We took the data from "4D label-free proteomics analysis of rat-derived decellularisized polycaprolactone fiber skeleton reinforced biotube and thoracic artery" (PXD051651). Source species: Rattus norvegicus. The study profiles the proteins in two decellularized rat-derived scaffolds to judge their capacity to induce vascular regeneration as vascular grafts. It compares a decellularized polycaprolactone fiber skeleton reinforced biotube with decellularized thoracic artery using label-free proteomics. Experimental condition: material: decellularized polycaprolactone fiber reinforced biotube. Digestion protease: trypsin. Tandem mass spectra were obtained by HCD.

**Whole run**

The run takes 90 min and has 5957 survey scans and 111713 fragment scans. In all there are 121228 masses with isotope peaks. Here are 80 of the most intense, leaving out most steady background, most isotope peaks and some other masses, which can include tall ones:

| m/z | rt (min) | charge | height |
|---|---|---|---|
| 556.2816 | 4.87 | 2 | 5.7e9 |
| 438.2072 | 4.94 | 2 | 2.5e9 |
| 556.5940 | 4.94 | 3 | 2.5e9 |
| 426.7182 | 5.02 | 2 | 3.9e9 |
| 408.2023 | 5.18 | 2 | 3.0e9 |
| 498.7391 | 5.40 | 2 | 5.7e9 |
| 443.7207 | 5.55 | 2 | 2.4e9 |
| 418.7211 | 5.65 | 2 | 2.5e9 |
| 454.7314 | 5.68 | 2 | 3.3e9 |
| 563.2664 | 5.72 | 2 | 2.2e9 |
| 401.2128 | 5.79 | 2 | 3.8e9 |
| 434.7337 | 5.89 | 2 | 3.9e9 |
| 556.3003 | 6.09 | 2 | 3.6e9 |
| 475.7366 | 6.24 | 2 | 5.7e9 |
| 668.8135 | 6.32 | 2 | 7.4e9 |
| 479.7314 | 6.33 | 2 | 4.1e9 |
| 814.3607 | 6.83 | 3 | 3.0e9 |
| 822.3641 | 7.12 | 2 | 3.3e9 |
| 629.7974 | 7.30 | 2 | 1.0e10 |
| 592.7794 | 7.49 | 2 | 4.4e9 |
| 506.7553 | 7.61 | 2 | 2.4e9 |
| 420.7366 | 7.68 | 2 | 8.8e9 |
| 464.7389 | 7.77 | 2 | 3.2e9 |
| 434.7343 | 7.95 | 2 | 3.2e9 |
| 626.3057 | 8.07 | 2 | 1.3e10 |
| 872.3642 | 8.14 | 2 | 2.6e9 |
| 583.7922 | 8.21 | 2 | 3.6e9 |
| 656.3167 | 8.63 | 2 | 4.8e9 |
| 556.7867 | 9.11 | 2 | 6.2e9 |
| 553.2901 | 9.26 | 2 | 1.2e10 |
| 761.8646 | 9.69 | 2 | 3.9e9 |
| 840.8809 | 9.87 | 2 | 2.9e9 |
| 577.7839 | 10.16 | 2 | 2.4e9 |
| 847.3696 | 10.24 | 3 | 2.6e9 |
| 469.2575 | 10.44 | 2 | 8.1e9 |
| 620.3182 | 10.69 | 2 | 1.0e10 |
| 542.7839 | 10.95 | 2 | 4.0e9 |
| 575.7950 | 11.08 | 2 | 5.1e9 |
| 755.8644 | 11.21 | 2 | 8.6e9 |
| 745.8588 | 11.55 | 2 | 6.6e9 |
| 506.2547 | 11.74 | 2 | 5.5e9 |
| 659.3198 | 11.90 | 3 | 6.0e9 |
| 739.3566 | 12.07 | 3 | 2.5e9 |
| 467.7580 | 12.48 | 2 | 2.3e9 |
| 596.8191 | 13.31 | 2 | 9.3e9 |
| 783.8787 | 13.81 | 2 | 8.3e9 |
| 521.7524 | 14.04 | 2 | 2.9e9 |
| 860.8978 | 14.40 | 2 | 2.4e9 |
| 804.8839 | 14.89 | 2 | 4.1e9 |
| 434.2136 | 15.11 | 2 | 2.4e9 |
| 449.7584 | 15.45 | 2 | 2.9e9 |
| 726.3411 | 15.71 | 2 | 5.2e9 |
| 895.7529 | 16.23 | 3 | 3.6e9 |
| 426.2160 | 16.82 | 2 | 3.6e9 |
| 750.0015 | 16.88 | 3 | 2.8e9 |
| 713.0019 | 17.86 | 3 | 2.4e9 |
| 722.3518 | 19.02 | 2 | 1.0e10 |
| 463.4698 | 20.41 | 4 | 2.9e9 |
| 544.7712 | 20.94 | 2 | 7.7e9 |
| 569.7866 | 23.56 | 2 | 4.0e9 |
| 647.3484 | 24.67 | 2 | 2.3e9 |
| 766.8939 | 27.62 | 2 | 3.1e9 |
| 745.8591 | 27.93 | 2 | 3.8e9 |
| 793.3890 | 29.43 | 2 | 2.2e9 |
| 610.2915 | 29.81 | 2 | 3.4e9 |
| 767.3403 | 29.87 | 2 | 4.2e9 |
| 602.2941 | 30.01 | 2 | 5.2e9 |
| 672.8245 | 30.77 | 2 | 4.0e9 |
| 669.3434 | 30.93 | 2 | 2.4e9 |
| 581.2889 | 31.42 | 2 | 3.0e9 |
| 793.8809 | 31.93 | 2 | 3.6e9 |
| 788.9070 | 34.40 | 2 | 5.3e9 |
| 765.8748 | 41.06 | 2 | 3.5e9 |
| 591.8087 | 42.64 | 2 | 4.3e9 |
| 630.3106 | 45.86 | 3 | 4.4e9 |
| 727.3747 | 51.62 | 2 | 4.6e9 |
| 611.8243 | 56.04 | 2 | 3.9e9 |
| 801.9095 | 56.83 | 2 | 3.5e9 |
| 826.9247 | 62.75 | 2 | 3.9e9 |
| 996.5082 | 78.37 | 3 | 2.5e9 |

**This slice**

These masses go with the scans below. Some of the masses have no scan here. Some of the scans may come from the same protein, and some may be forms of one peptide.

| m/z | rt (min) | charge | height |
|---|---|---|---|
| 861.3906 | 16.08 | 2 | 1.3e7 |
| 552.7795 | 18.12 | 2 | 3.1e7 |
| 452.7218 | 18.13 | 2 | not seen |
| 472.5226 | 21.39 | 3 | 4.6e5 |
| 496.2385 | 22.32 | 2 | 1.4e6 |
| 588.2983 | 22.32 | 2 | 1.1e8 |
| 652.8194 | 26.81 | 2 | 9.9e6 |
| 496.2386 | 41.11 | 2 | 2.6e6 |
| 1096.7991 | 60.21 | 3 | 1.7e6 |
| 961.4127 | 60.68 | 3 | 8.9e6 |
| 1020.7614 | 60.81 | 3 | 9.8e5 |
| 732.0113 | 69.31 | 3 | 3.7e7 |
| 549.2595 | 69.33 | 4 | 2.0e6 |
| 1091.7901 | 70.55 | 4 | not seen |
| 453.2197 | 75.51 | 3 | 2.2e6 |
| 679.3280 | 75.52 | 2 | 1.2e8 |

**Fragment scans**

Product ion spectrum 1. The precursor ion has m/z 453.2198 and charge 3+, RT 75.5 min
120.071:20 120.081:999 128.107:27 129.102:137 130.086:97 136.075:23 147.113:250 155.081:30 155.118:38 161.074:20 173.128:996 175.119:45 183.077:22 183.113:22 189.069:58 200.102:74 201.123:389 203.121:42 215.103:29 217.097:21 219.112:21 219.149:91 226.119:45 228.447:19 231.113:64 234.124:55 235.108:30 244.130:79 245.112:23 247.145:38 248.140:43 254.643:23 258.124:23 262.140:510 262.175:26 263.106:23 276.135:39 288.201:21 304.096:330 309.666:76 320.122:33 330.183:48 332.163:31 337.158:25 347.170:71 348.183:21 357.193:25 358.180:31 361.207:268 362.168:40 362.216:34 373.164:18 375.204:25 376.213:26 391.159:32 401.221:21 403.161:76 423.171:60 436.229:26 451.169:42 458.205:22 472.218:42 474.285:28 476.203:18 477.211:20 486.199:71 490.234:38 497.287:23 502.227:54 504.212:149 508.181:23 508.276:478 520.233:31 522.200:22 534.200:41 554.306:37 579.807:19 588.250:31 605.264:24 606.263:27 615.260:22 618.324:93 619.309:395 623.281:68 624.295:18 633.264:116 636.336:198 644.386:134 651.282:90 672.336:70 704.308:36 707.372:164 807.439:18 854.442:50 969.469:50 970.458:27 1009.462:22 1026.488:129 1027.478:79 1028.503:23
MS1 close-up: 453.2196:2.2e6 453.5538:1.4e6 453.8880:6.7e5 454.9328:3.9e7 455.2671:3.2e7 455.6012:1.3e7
Fragment assignments:
147.113 y1 +K
262.140 y2 +D
361.207 y3 +V
508.276 y4 +F
254.643 y4^2
636.336 y5 +Q
707.372 y6 +A
854.442 y7 +F
969.469 y8 +D
1026.488 y9 +G
201.123 b2 +TV
332.163 b3 +M
504.212 b5 +GD
651.282 b6 +F
129.102 y1-18
130.086 y1-17
244.130 y2-18
245.112 y2-17
618.324 y5-18
619.309 y5-17
309.666 y5-18^2
1009.462 y9-17
183.113 b2-18
486.199 b5-18
633.264 b6-18
704.308 b7-18
173.128 a2
161.074 internal-MG-28
189.069 internal-MG
200.102 internal-AQ
215.103 internal-VD
219.112 internal-FA
219.149 internal-FV-28
247.145 internal-FV
248.140 internal-QF-28
276.135 internal-QF
304.096 internal-MGD
320.122 internal-GDF
347.170 internal-FAQ
362.168 internal-FVD
375.204 internal-QFV
391.159 internal-GDFA
403.161 internal-VMGD
120.081 Imm-F
Matches:
1) TVMGDFAQFVDK - very high
Source protein: Albumin (Alb, P02770)

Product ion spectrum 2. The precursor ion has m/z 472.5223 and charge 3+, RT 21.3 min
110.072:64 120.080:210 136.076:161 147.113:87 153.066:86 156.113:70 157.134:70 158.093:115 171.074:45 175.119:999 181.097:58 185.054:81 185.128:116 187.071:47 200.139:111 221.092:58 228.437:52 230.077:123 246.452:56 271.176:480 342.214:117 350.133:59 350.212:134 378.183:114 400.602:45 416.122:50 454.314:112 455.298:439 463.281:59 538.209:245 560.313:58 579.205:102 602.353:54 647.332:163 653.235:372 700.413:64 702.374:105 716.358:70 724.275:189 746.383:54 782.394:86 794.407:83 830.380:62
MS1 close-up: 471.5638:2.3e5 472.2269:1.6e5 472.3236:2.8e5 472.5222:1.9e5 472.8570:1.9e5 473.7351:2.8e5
Fragment assignments:
147.113 y1 +K
378.183 y3 +C(+57.02)A
538.209 y4 +C(+57.02)
653.235 y5 +D
724.275 y6 +A
230.077 b2 +DN
579.205 b5 +YGE
200.139 y2-18
350.133 internal-YGE
136.076 Imm-Y
Matches:
1) DNYGELADC(+57.02)C(+57.02)AK - very high
Source protein: Albumin (Alb, P02770)

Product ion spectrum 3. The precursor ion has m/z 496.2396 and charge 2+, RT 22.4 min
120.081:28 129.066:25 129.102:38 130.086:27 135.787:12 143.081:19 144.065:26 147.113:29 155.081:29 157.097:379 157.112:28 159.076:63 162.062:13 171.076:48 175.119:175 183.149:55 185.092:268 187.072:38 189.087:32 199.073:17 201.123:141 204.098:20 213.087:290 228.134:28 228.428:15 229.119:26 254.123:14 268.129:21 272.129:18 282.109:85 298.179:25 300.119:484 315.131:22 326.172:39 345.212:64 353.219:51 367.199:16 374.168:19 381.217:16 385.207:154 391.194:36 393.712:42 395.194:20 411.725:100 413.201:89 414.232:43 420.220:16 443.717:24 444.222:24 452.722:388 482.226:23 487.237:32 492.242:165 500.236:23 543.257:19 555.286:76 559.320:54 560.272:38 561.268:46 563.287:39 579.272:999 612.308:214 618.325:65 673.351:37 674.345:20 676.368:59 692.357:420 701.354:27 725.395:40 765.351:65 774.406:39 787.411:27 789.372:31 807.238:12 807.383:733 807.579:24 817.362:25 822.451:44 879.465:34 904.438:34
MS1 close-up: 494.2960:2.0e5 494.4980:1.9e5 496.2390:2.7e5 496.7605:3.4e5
Fragment assignments:
175.119 y1 +R
391.194 y3 +TD
492.242 y4 +T
579.272 y5 +S
692.357 y6 +I
807.383 y7 +D
904.438 y8 +P
452.722 y8^2
185.092 b2 +SP
300.119 b3 +D
413.201 b4 +I
500.236 b5 +S
817.362 b8 +TTD
374.168 y3-17
674.345 y6-18
789.372 y7-18
443.717 y8-18^2
282.109 b3-18
395.194 b4-18
482.226 b5-18
157.097 a2
385.207 a4
487.237 p-18^2
171.076 internal-ST-18
189.087 internal-ST
201.123 internal-IS
213.087 internal-PD
229.119 internal-DI
326.172 internal-PDI
444.222 y8-18^2 13C
Matches:
1) SPDISTTDR - very high
Source protein: Collagen alpha-2(VI) chain (Col6a2, A6JKC0)

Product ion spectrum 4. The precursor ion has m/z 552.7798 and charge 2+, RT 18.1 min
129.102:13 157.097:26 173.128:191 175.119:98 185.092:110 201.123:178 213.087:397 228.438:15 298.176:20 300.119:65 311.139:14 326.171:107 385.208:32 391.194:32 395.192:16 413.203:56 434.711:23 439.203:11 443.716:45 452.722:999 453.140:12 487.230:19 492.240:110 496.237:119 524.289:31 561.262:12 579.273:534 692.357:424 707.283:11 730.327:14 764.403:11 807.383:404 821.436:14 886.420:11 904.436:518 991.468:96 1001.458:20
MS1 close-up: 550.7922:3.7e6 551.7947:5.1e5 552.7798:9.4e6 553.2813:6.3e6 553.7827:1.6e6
Against scan 3, the neutral mass is about 113.08 Da heavier. Recurring here: scan 3's y1, y3, y4, y5, y6, y7, y8 and y8^2. Shifted by that mass: scan 3's b2 to 298.176 (b3 here), b3 to 413.203 (b4 here).
Fragment assignments:
175.119 y1 +R
391.194 y3 +TD
492.240 y4 +T
579.273 y5 +S
692.357 y6 +I
807.383 y7 +D
904.436 y8 +P
452.722 y8^2
991.468 y9 +S
496.237 y9^2
201.123 b2 +IS
298.176 b3 +P
413.203 b4 +D
561.262 y5-18
886.420 y8-18
443.716 y8-18^2
487.230 y9-18^2
395.192 b4-18
173.128 a2
385.208 a4
157.097 internal-SP-28
185.092 internal-SP
213.087 internal-PD
300.119 internal-SPD
326.171 internal-PDI
Matches:
1) ISPDISTTDR - very high
Source protein: Collagen alpha-2(VI) chain (Col6a2, A6JKC0)

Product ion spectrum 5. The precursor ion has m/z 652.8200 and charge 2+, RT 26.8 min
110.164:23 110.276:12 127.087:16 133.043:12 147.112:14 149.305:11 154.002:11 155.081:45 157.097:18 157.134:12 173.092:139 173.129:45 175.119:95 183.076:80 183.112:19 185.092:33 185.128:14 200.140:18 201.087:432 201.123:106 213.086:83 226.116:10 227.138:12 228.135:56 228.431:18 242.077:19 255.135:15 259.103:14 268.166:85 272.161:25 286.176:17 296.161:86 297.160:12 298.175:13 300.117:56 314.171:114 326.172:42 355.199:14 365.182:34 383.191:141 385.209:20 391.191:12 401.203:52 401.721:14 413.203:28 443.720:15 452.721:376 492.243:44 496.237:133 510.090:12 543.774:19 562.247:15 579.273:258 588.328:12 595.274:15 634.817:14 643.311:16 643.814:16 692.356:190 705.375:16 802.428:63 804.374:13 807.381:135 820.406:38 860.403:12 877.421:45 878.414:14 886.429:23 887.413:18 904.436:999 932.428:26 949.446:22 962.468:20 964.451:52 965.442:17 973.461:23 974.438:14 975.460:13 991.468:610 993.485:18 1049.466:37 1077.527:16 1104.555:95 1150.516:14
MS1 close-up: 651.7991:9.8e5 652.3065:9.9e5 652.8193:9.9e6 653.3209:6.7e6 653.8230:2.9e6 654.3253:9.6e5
Relative to scan 4, the neutral mass is about 200.08 Da heavier. Recurring here: scan 4's y4, y5, y6, y7, y8, y8^2, y9 and y9^2. Shifted by that mass: that scan's b2 to 401.203 (b4 here).
Fragment assignments:
175.119 y1 +R
391.191 y3 +TD
492.243 y4 +T
579.273 y5 +S
692.356 y6 +I
807.381 y7 +D
904.436 y8 +P
452.721 y8^2
991.468 y9 +S
496.237 y9^2
1104.555 y10 +I
201.087 b2 +EA
314.171 b3 +I
401.203 b4 +S
562.247 y5-17
886.429 y8-18
887.413 y8-17
443.720 y8-18^2
973.461 y9-18
974.438 y9-17
543.774 y10-18^2
183.076 b2-18
296.161 b3-18
383.191 b4-18
595.274 b6-18
173.092 a2
286.176 a3
643.814 p-18^2
157.097 internal-SP-28
157.134 internal-AI-28
173.129 internal-IS-28
183.112 internal-IS-18
185.092 internal-SP
185.128 internal-AI
201.123 internal-IS
213.086 internal-PD
272.161 internal-AIS
298.175 internal-ISP
300.117 internal-SPD
326.172 internal-PDI
413.203 internal-ISPD
Matches:
1) EAISPDISTTDR - very high
Source protein: Collagen alpha-2(VI) chain (Col6a2, A6JKC0)

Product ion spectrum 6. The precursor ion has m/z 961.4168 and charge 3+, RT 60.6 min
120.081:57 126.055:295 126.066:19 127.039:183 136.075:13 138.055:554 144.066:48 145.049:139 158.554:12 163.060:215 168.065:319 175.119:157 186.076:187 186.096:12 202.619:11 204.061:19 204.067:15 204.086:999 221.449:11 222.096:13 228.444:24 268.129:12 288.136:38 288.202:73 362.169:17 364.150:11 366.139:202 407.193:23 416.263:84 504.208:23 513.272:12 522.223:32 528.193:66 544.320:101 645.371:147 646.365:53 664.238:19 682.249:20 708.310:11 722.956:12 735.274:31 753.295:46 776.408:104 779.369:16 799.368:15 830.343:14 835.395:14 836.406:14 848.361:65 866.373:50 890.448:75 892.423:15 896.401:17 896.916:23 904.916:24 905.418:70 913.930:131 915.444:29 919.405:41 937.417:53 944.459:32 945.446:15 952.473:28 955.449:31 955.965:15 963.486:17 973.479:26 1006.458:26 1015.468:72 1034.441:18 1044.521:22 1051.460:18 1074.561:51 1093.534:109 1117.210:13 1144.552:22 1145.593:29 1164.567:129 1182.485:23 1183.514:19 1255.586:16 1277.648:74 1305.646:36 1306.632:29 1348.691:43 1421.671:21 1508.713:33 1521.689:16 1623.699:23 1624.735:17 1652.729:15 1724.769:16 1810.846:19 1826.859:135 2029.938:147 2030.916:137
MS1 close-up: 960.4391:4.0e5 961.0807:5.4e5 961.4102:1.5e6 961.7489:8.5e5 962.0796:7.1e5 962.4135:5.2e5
Fragment assignments:
175.119 y1 +R
288.202 y2 +I
416.263 y3 +Q
544.320 y4 +Q
645.371 y5 +T
776.408 y6 +M
890.448 y7 +N
1074.561 y9 +LA
1145.593 y10 +A
1305.646 y11 +C(+57.02)
1521.689 y13 +TD
407.193 b4
522.223 b5 +D
682.249 b6 +C(+57.02)
753.295 b7 +A
866.373 b8 +L
937.417 b9 +A
1051.460 b10 +N
1182.485 b11 +M
1652.729 b15
944.459 y8-17
288.136 b3-18
504.208 b5-18
664.238 b6-18
735.274 b7-18
848.361 b8-18
919.405 b9-18
1034.441 b10-17
1624.735 a15
138.055 HexNAc fragment oxonium
144.066 HexNAc fragment oxonium
168.065 HexNAc-2H2O oxonium
186.076 HexNAc-H2O oxonium
204.086 HexNAc oxonium
366.139 HexHexNAc oxonium
528.193 Hex2HexNAc oxonium
913.930 Y0^2
1015.468 Y1^2
1826.859 Y0
2029.938 Y1
364.150 internal-FTD
120.081 Imm-F
Matches:
1) GTFTDC(+57.02)ALAN(+1054.37)MTQQIR picked at isotope +1 - high
Source protein: Collagen alpha-2(VI) chain (Col6a2, A6JKC0)

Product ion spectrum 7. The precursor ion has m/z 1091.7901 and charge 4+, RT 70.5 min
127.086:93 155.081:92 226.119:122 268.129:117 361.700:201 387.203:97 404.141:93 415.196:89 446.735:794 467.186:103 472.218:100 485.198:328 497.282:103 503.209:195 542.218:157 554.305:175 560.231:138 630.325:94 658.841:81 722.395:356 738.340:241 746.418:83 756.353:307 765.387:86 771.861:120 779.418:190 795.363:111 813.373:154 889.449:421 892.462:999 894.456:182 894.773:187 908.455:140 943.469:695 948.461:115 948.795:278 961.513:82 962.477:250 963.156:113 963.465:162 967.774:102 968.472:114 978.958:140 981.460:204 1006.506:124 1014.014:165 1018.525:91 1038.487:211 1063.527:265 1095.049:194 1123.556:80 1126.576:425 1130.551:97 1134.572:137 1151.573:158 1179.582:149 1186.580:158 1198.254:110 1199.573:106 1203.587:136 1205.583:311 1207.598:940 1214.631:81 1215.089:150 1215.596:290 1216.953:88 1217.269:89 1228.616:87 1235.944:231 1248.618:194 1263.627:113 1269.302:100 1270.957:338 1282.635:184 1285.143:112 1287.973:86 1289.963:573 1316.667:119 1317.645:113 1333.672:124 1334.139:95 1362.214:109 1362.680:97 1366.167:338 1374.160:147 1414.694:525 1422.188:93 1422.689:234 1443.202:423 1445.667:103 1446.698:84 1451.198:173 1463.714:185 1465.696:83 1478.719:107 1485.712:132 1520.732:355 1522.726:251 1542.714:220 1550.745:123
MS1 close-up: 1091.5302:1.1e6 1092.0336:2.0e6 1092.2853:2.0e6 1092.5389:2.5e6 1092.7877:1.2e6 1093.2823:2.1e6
Fragment assignments: none
Matches: none found

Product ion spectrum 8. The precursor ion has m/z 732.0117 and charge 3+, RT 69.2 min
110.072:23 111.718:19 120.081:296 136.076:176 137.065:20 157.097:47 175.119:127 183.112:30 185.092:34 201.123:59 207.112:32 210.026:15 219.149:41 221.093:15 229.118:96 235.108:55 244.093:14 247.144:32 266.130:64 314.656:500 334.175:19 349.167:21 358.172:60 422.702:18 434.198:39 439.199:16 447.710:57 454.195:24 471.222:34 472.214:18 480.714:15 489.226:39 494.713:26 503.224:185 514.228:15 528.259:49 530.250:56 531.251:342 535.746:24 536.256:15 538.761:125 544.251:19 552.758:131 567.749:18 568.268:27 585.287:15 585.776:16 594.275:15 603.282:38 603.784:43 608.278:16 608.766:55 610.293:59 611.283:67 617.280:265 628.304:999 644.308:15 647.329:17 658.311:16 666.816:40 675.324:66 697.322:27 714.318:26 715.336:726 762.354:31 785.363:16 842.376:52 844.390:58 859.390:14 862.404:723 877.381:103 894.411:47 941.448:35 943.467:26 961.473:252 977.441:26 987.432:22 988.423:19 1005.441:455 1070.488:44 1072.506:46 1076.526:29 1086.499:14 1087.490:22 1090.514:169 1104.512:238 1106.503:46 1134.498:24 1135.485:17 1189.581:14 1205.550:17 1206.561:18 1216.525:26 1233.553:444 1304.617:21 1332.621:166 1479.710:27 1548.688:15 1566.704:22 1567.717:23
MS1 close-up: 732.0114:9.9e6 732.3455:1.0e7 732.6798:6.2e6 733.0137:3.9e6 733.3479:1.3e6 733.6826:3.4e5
Fragment assignments:
175.119 y1 +R
434.198 y4 +GSD
531.251 y5 +P
266.130 y5^2
628.304 y6 +P
314.656 y6^2
715.336 y7 +S
358.172 y7^2
862.404 y8 +F
961.473 y9 +V
1090.514 y10 +E
1189.581 y11 +V
221.093 b2 +YG
528.259 b5 +GLH
675.324 b6 +F
762.354 b7 +S
877.381 b8 +D
439.199 b8^2
1005.441 b9 +Q
503.224 b9^2
1104.512 b10 +V
552.758 b10^2
1233.553 b11 +E
617.280 b11^2
1332.621 b12 +V
666.816 b12^2
137.065 y2-17^2
514.228 y5-17
610.293 y6-18
611.283 y6-17
697.322 y7-18
349.167 y7-18^2
844.390 y8-18
422.702 y8-18^2
943.467 y9-18
1072.506 y10-18
987.432 b9-18
988.423 b9-17
494.713 b9-17^2
1086.499 b10-18
1087.490 b10-17
544.251 b10-17^2
1216.525 b11-17
608.278 b11-18^2
608.766 b11-17^2
647.329 a6
977.441 a9
1205.550 a11
1304.617 a12
157.097 internal-SP-28
185.092 internal-SP
201.123 internal-VE-28
207.112 internal-FS-28
219.149 internal-VF-28
229.118 internal-VE
235.108 internal-FS
244.093 internal-DQ
247.144 internal-VF
334.175 internal-VFS
454.195 internal-PPGSD
110.072 Imm-H
120.081 Imm-F
136.076 Imm-Y
1206.561 a11 13C
Matches:
1) YGGLHFSDQVEVFSPPGSDR - very high
Source protein: Collagen alpha-2(VI) chain (Col6a2, A6JKC0)

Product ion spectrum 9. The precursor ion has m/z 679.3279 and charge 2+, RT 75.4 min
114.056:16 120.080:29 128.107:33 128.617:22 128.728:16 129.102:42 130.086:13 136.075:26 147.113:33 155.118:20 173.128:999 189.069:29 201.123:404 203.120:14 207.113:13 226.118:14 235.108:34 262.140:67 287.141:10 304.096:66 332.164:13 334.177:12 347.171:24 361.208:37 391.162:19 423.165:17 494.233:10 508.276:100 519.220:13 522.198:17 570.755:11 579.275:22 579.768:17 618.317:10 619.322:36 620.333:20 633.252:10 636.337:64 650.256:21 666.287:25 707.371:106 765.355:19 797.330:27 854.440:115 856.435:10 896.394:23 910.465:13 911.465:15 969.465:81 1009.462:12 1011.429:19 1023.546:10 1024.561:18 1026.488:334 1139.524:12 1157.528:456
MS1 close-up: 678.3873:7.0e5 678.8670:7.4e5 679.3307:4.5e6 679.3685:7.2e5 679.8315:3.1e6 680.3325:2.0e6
The same neutral mass as scan 1, in a different charge state and at about the same time. Shared peaks include scan 1's y2, y3, y4, y5, y6, y7, y8 and y9.
Fragment assignments:
147.113 y1 +K
262.140 y2 +D
361.208 y3 +V
508.276 y4 +F
636.337 y5 +Q
707.371 y6 +A
854.440 y7 +F
969.465 y8 +D
1026.488 y9 +G
1157.528 y10 +M
201.123 b2 +TV
332.164 b3 +M
129.102 y1-18
130.086 y1-17
1009.462 y9-17
1139.524 y10-18
570.755 y10-17^2
173.128 a2
189.069 internal-MG
304.096 internal-MGD
347.171 internal-FAQ
391.162 internal-GDFA
120.080 Imm-F
Matches:
1) TVMGDFAQFVDK - very high
Source protein: Albumin (Alb, P02770)

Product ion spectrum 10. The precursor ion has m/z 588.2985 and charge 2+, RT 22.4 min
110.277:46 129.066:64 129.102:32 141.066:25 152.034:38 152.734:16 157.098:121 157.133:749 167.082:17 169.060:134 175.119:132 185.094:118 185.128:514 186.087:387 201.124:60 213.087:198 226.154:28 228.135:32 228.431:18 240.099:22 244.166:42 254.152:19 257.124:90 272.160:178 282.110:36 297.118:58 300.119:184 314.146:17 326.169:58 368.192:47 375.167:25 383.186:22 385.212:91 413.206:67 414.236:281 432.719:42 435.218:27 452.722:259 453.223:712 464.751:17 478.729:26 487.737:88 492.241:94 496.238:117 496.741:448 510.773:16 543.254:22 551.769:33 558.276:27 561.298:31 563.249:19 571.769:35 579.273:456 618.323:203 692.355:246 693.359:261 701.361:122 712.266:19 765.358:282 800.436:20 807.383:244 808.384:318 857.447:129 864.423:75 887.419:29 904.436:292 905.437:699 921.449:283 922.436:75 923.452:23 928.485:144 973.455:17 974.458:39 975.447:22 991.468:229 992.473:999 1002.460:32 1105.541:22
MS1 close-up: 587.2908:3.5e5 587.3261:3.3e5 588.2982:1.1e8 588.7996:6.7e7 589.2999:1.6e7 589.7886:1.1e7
Relative to scan 4, the neutral mass is about 71.04 Da heavier. The peaks in common include scan 4's y4, y5, y6, y7, y8, y8^2, y9 and y9^2. Shifted by that mass: scan 4's b2 to 272.160 (b3 here).
Fragment assignments:
175.119 y1 +R
492.241 y4 +TTD
579.273 y5 +S
692.355 y6 +I
807.383 y7 +D
904.436 y8 +P
452.722 y8^2
991.468 y9 +S
496.238 y9^2
185.128 b2 +AI
272.160 b3 +S
973.455 y9-18
254.152 b3-18
157.133 a2
244.166 a3
282.110 internal-SPD-18
300.119 internal-SPD
326.169 internal-PDI
Matches:
1) AISPDISTTDR - very high
Source protein: Collagen alpha-2(VI) chain (Col6a2, A6JKC0)

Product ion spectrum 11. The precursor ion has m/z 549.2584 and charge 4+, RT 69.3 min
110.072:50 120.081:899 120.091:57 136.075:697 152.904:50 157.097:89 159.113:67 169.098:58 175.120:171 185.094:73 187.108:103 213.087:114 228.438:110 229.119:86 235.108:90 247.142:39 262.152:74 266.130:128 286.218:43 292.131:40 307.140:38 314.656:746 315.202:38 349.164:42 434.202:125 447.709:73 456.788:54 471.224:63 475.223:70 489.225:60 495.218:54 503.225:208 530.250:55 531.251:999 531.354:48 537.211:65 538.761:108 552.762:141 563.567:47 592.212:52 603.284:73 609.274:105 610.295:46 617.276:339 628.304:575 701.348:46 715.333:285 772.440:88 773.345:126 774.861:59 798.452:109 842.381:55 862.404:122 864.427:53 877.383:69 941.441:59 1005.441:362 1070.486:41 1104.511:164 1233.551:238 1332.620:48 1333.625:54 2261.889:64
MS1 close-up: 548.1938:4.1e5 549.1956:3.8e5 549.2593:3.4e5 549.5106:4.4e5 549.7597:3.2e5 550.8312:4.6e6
The same neutral mass as scan 8, in a different charge state and at about the same time. Recurring here: scan 8's y1, y4, y5, y5^2, y6, y6^2, y7 and y8.
Fragment assignments:
175.120 y1 +R
434.202 y4 +GSD
531.251 y5 +P
266.130 y5^2
628.304 y6 +P
314.656 y6^2
715.333 y7 +S
862.404 y8 +F
877.383 b8
1005.441 b9 +Q
503.225 b9^2
1104.511 b10 +V
552.762 b10^2
1233.551 b11 +E
617.276 b11^2
1332.620 b12 +V
610.295 y6-18
349.164 y7-18^2
774.861 b14-18^2
157.097 internal-SP-28
185.094 internal-SP
229.119 internal-VE
235.108 internal-FS
247.142 internal-VF
110.072 Imm-H
120.081 Imm-F
136.075 Imm-Y
1333.625 b12 13C
Matches:
1) YGGLHFSDQVEVFSPPGSDR - very high
Source protein: Collagen alpha-2(VI) chain (Col6a2, A6JKC0)

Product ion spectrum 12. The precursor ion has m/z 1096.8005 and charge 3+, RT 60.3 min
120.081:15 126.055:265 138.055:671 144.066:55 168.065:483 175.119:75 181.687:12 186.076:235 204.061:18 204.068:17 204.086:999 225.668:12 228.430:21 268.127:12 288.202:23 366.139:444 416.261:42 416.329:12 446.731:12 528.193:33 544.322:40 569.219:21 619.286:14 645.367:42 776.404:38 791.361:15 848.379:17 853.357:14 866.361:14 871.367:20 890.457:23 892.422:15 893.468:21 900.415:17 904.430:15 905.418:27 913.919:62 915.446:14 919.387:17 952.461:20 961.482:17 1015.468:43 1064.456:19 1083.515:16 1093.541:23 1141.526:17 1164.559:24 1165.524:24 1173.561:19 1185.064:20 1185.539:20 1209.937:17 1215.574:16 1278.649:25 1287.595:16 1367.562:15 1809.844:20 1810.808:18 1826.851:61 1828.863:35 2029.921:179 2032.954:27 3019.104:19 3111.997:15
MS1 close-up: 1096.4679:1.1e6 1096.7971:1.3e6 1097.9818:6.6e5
Fragment assignments:
175.119 y1 +R
288.202 y2 +I
416.261 y3 +Q
544.322 y4 +Q
645.367 y5 +T
776.404 y6 +M
890.457 y7 +N
961.482 y8 +A
866.361 b8
919.387 b9-18
138.055 HexNAc fragment oxonium
144.066 HexNAc fragment oxonium
168.065 HexNAc-2H2O oxonium
186.076 HexNAc-H2O oxonium
204.086 HexNAc oxonium
366.139 HexHexNAc oxonium
528.193 Hex2HexNAc oxonium
913.919 Y0^2
1015.468 Y1^2
1826.851 Y0
2029.921 Y1
120.081 Imm-F
Matches:
1) GTFTDC(+57.02)ALAN(+1460.53)MTQQIR picked at isotope +1 - high
Source protein: Collagen alpha-2(VI) chain (Col6a2, A6JKC0)

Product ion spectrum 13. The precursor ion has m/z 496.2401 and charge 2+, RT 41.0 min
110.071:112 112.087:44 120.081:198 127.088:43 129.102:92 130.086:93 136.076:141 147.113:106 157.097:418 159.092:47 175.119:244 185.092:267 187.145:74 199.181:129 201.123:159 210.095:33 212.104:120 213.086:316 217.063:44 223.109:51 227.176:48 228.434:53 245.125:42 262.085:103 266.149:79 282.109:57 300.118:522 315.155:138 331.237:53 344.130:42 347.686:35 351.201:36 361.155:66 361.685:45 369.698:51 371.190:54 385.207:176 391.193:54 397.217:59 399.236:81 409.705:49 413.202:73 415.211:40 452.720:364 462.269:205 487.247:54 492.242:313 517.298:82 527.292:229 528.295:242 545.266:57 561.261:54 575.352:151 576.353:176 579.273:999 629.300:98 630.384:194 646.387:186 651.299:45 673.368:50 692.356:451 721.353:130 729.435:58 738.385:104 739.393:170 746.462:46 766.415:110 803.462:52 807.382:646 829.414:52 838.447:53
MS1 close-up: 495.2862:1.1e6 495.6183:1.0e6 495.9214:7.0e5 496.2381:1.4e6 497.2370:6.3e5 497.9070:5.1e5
The same precursor as scan 3, but 19 min later. Shared peaks include that scan's b4, y1, y3, y4, y5, y6, y7 and y8^2.
Fragment assignments:
175.119 y1 +R
391.193 y3 +TD
492.242 y4 +T
579.273 y5 +S
692.356 y6 +I
807.382 y7 +D
452.720 y8^2 +P
185.092 b2 +SP
300.118 b3 +D
413.202 b4 +I
561.261 y5-18
282.109 b3-18
157.097 a2
385.207 a4
201.123 internal-IS
213.086 internal-PD
112.087 Imm-R-17
Matches:
1) SPDISTTDR - very high
Source protein: Collagen alpha-2(VI) chain (Col6a2, A6JKC0)

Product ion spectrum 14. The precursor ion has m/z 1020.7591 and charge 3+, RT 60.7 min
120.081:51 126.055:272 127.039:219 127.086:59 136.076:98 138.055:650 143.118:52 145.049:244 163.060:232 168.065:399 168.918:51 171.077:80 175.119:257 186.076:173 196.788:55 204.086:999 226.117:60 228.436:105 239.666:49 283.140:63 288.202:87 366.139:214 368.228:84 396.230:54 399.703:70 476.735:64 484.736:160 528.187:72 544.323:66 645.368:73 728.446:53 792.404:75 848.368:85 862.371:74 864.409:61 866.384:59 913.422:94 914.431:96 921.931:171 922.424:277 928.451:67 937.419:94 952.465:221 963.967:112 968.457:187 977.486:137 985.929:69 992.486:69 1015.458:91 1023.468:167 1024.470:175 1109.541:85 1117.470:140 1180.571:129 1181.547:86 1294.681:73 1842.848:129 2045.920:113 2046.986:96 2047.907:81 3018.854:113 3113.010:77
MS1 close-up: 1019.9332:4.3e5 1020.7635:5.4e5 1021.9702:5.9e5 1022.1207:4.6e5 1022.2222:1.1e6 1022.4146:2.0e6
Fragment assignments:
175.119 y1 +R
288.202 y2 +I
544.323 y4 +QQ
645.368 y5 +T
792.404 y6 +M(+15.99)
977.486 y8 +AN
866.384 b8
937.419 b9 +A
848.368 b8-18
138.055 HexNAc fragment oxonium
168.065 HexNAc-2H2O oxonium
186.076 HexNAc-H2O oxonium
204.086 HexNAc oxonium
366.139 HexHexNAc oxonium
528.187 Hex2HexNAc oxonium
921.931 Y0^2
1023.468 Y1^2
1842.848 Y0
2045.920 Y1
120.081 Imm-F
Matches:
1) GTFTDC(+57.02)ALAN(+1216.42)M(+15.99)TQQIR picked at isotope +1 - high
Source protein: Collagen alpha-2(VI) chain (Col6a2, A6JKC0)

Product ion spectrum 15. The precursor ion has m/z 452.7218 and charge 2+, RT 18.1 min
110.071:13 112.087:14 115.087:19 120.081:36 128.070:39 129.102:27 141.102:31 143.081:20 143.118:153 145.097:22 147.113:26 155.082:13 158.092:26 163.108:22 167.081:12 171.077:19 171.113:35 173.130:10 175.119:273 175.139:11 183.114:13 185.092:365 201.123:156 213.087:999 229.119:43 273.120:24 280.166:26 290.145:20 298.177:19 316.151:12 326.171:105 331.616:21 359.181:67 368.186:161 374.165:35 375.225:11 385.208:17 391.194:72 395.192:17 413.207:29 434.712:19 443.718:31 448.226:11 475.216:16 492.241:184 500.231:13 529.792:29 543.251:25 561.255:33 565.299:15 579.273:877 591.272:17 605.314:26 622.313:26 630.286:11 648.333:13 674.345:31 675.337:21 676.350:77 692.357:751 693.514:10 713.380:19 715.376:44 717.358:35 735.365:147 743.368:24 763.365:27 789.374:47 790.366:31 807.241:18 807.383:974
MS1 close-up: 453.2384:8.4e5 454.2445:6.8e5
Against scan 3, this peptide measures about 87.04 Da lighter. Shared peaks include scan 3's y1, y3, y4, y5, y6 and y7. Moved by the same mass: scan 3's b3 to 213.087 (b2 here), b4 to 326.171 (b3 here), b5 to 413.207 (b4 here).
Fragment assignments:
175.119 y1 +R
290.145 y2 +D
391.194 y3 +T
492.241 y4 +T
579.273 y5 +S
692.357 y6 +I
807.383 y7 +D
213.087 b2 +PD
326.171 b3 +I
413.207 b4 +S
158.092 y1-17
273.120 y2-17
374.165 y3-17
475.216 y4-17
674.345 y6-18
675.337 y6-17
789.374 y7-18
395.192 b4-18
185.092 a2
298.177 a3
385.208 a4
443.718 p-18^2
173.130 internal-IS-28
183.114 internal-IS-18
201.123 internal-IS
229.119 internal-DI
316.151 internal-DIS
112.087 Imm-R-17
Matches:
1) PDISTTDR - very high
Source protein: Collagen alpha-2(VI) chain (Col6a2, A6JKC0)

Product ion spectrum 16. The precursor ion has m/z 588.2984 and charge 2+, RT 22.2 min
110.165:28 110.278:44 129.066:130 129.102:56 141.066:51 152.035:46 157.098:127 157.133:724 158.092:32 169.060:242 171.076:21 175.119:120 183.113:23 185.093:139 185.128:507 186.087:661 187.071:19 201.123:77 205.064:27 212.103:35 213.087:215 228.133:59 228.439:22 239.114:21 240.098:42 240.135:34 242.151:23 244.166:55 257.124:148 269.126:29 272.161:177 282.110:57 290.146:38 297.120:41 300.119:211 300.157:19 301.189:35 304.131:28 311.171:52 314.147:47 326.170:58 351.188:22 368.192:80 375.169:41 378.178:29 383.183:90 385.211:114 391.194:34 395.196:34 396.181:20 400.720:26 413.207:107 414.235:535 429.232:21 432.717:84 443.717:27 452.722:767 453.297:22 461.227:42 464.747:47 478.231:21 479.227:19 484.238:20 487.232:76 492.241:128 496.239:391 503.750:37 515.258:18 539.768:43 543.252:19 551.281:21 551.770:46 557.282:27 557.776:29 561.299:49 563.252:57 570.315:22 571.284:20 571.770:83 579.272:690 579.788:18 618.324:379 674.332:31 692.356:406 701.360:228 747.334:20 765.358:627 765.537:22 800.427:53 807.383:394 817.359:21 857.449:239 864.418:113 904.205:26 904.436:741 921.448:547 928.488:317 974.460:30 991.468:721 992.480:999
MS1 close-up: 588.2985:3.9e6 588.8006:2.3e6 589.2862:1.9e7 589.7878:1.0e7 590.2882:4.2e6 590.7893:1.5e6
The same precursor as scan 10 and at about the same time. Recurring here: scan 10's y4, y5, y6, y7, y8, y8^2, y9 and y9^2.
Fragment assignments:
175.119 y1 +R
290.146 y2 +D
391.194 y3 +T
492.241 y4 +T
579.272 y5 +S
692.356 y6 +I
807.383 y7 +D
904.436 y8 +P
452.722 y8^2
991.468 y9 +S
496.239 y9^2
185.128 b2 +AI
272.161 b3 +S
484.238 b5 +PD
158.092 y1-17
443.717 y8-18^2
487.232 y9-18^2
157.133 a2
244.166 a3
579.788 p-17^2
157.098 internal-SP-28
183.113 internal-IS-18
185.093 internal-SP
201.123 internal-IS
213.087 internal-PD
282.110 internal-SPD-18
300.119 internal-SPD
326.170 internal-PDI
Matches:
1) AISPDISTTDR - very high
Source protein: Collagen alpha-2(VI) chain (Col6a2, A6JKC0)

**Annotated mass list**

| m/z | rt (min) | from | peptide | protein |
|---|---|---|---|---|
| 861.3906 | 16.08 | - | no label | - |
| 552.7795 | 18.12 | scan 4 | ISPDISTTDR | Col6a2 |
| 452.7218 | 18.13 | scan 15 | PDISTTDR | Col6a2 |
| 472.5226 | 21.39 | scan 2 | DNYGELADC(+57.02)C(+57.02)AK | Alb |
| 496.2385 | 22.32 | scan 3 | SPDISTTDR | Col6a2 |
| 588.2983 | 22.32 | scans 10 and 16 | AISPDISTTDR | Col6a2 |
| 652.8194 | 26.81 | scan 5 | EAISPDISTTDR | Col6a2 |
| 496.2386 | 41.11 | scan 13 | SPDISTTDR | Col6a2 |
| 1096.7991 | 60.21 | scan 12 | GTFTDC(+57.02)ALAN(+1460.53)MTQQIR picked at isotope +1 | Col6a2 |
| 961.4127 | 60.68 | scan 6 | GTFTDC(+57.02)ALAN(+1054.37)MTQQIR picked at isotope +1 | Col6a2 |
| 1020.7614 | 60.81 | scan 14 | GTFTDC(+57.02)ALAN(+1216.42)M(+15.99)TQQIR picked at isotope +1 | Col6a2 |
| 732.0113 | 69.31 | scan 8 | YGGLHFSDQVEVFSPPGSDR | Col6a2 |
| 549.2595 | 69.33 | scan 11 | YGGLHFSDQVEVFSPPGSDR | Col6a2 |
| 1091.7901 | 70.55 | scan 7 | no label | - |
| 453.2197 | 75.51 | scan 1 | TVMGDFAQFVDK | Alb |
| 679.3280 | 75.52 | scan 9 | TVMGDFAQFVDK | Alb |

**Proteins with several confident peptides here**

- Scans 1, 2 and 9: 2 peptides of Albumin (Alb, P02770). These scans cover residues 106-117 and 570-581 of its 608 residues.
- Scans 3, 4, 5, 6, 8, 10, 11, 12, 13, 14, 15 and 16: 7 peptides of Collagen alpha-2(VI) chain (Col6a2, A6JKC0). These scans cover residues 30-41, 104-123 and 139-154 of its 1027 residues.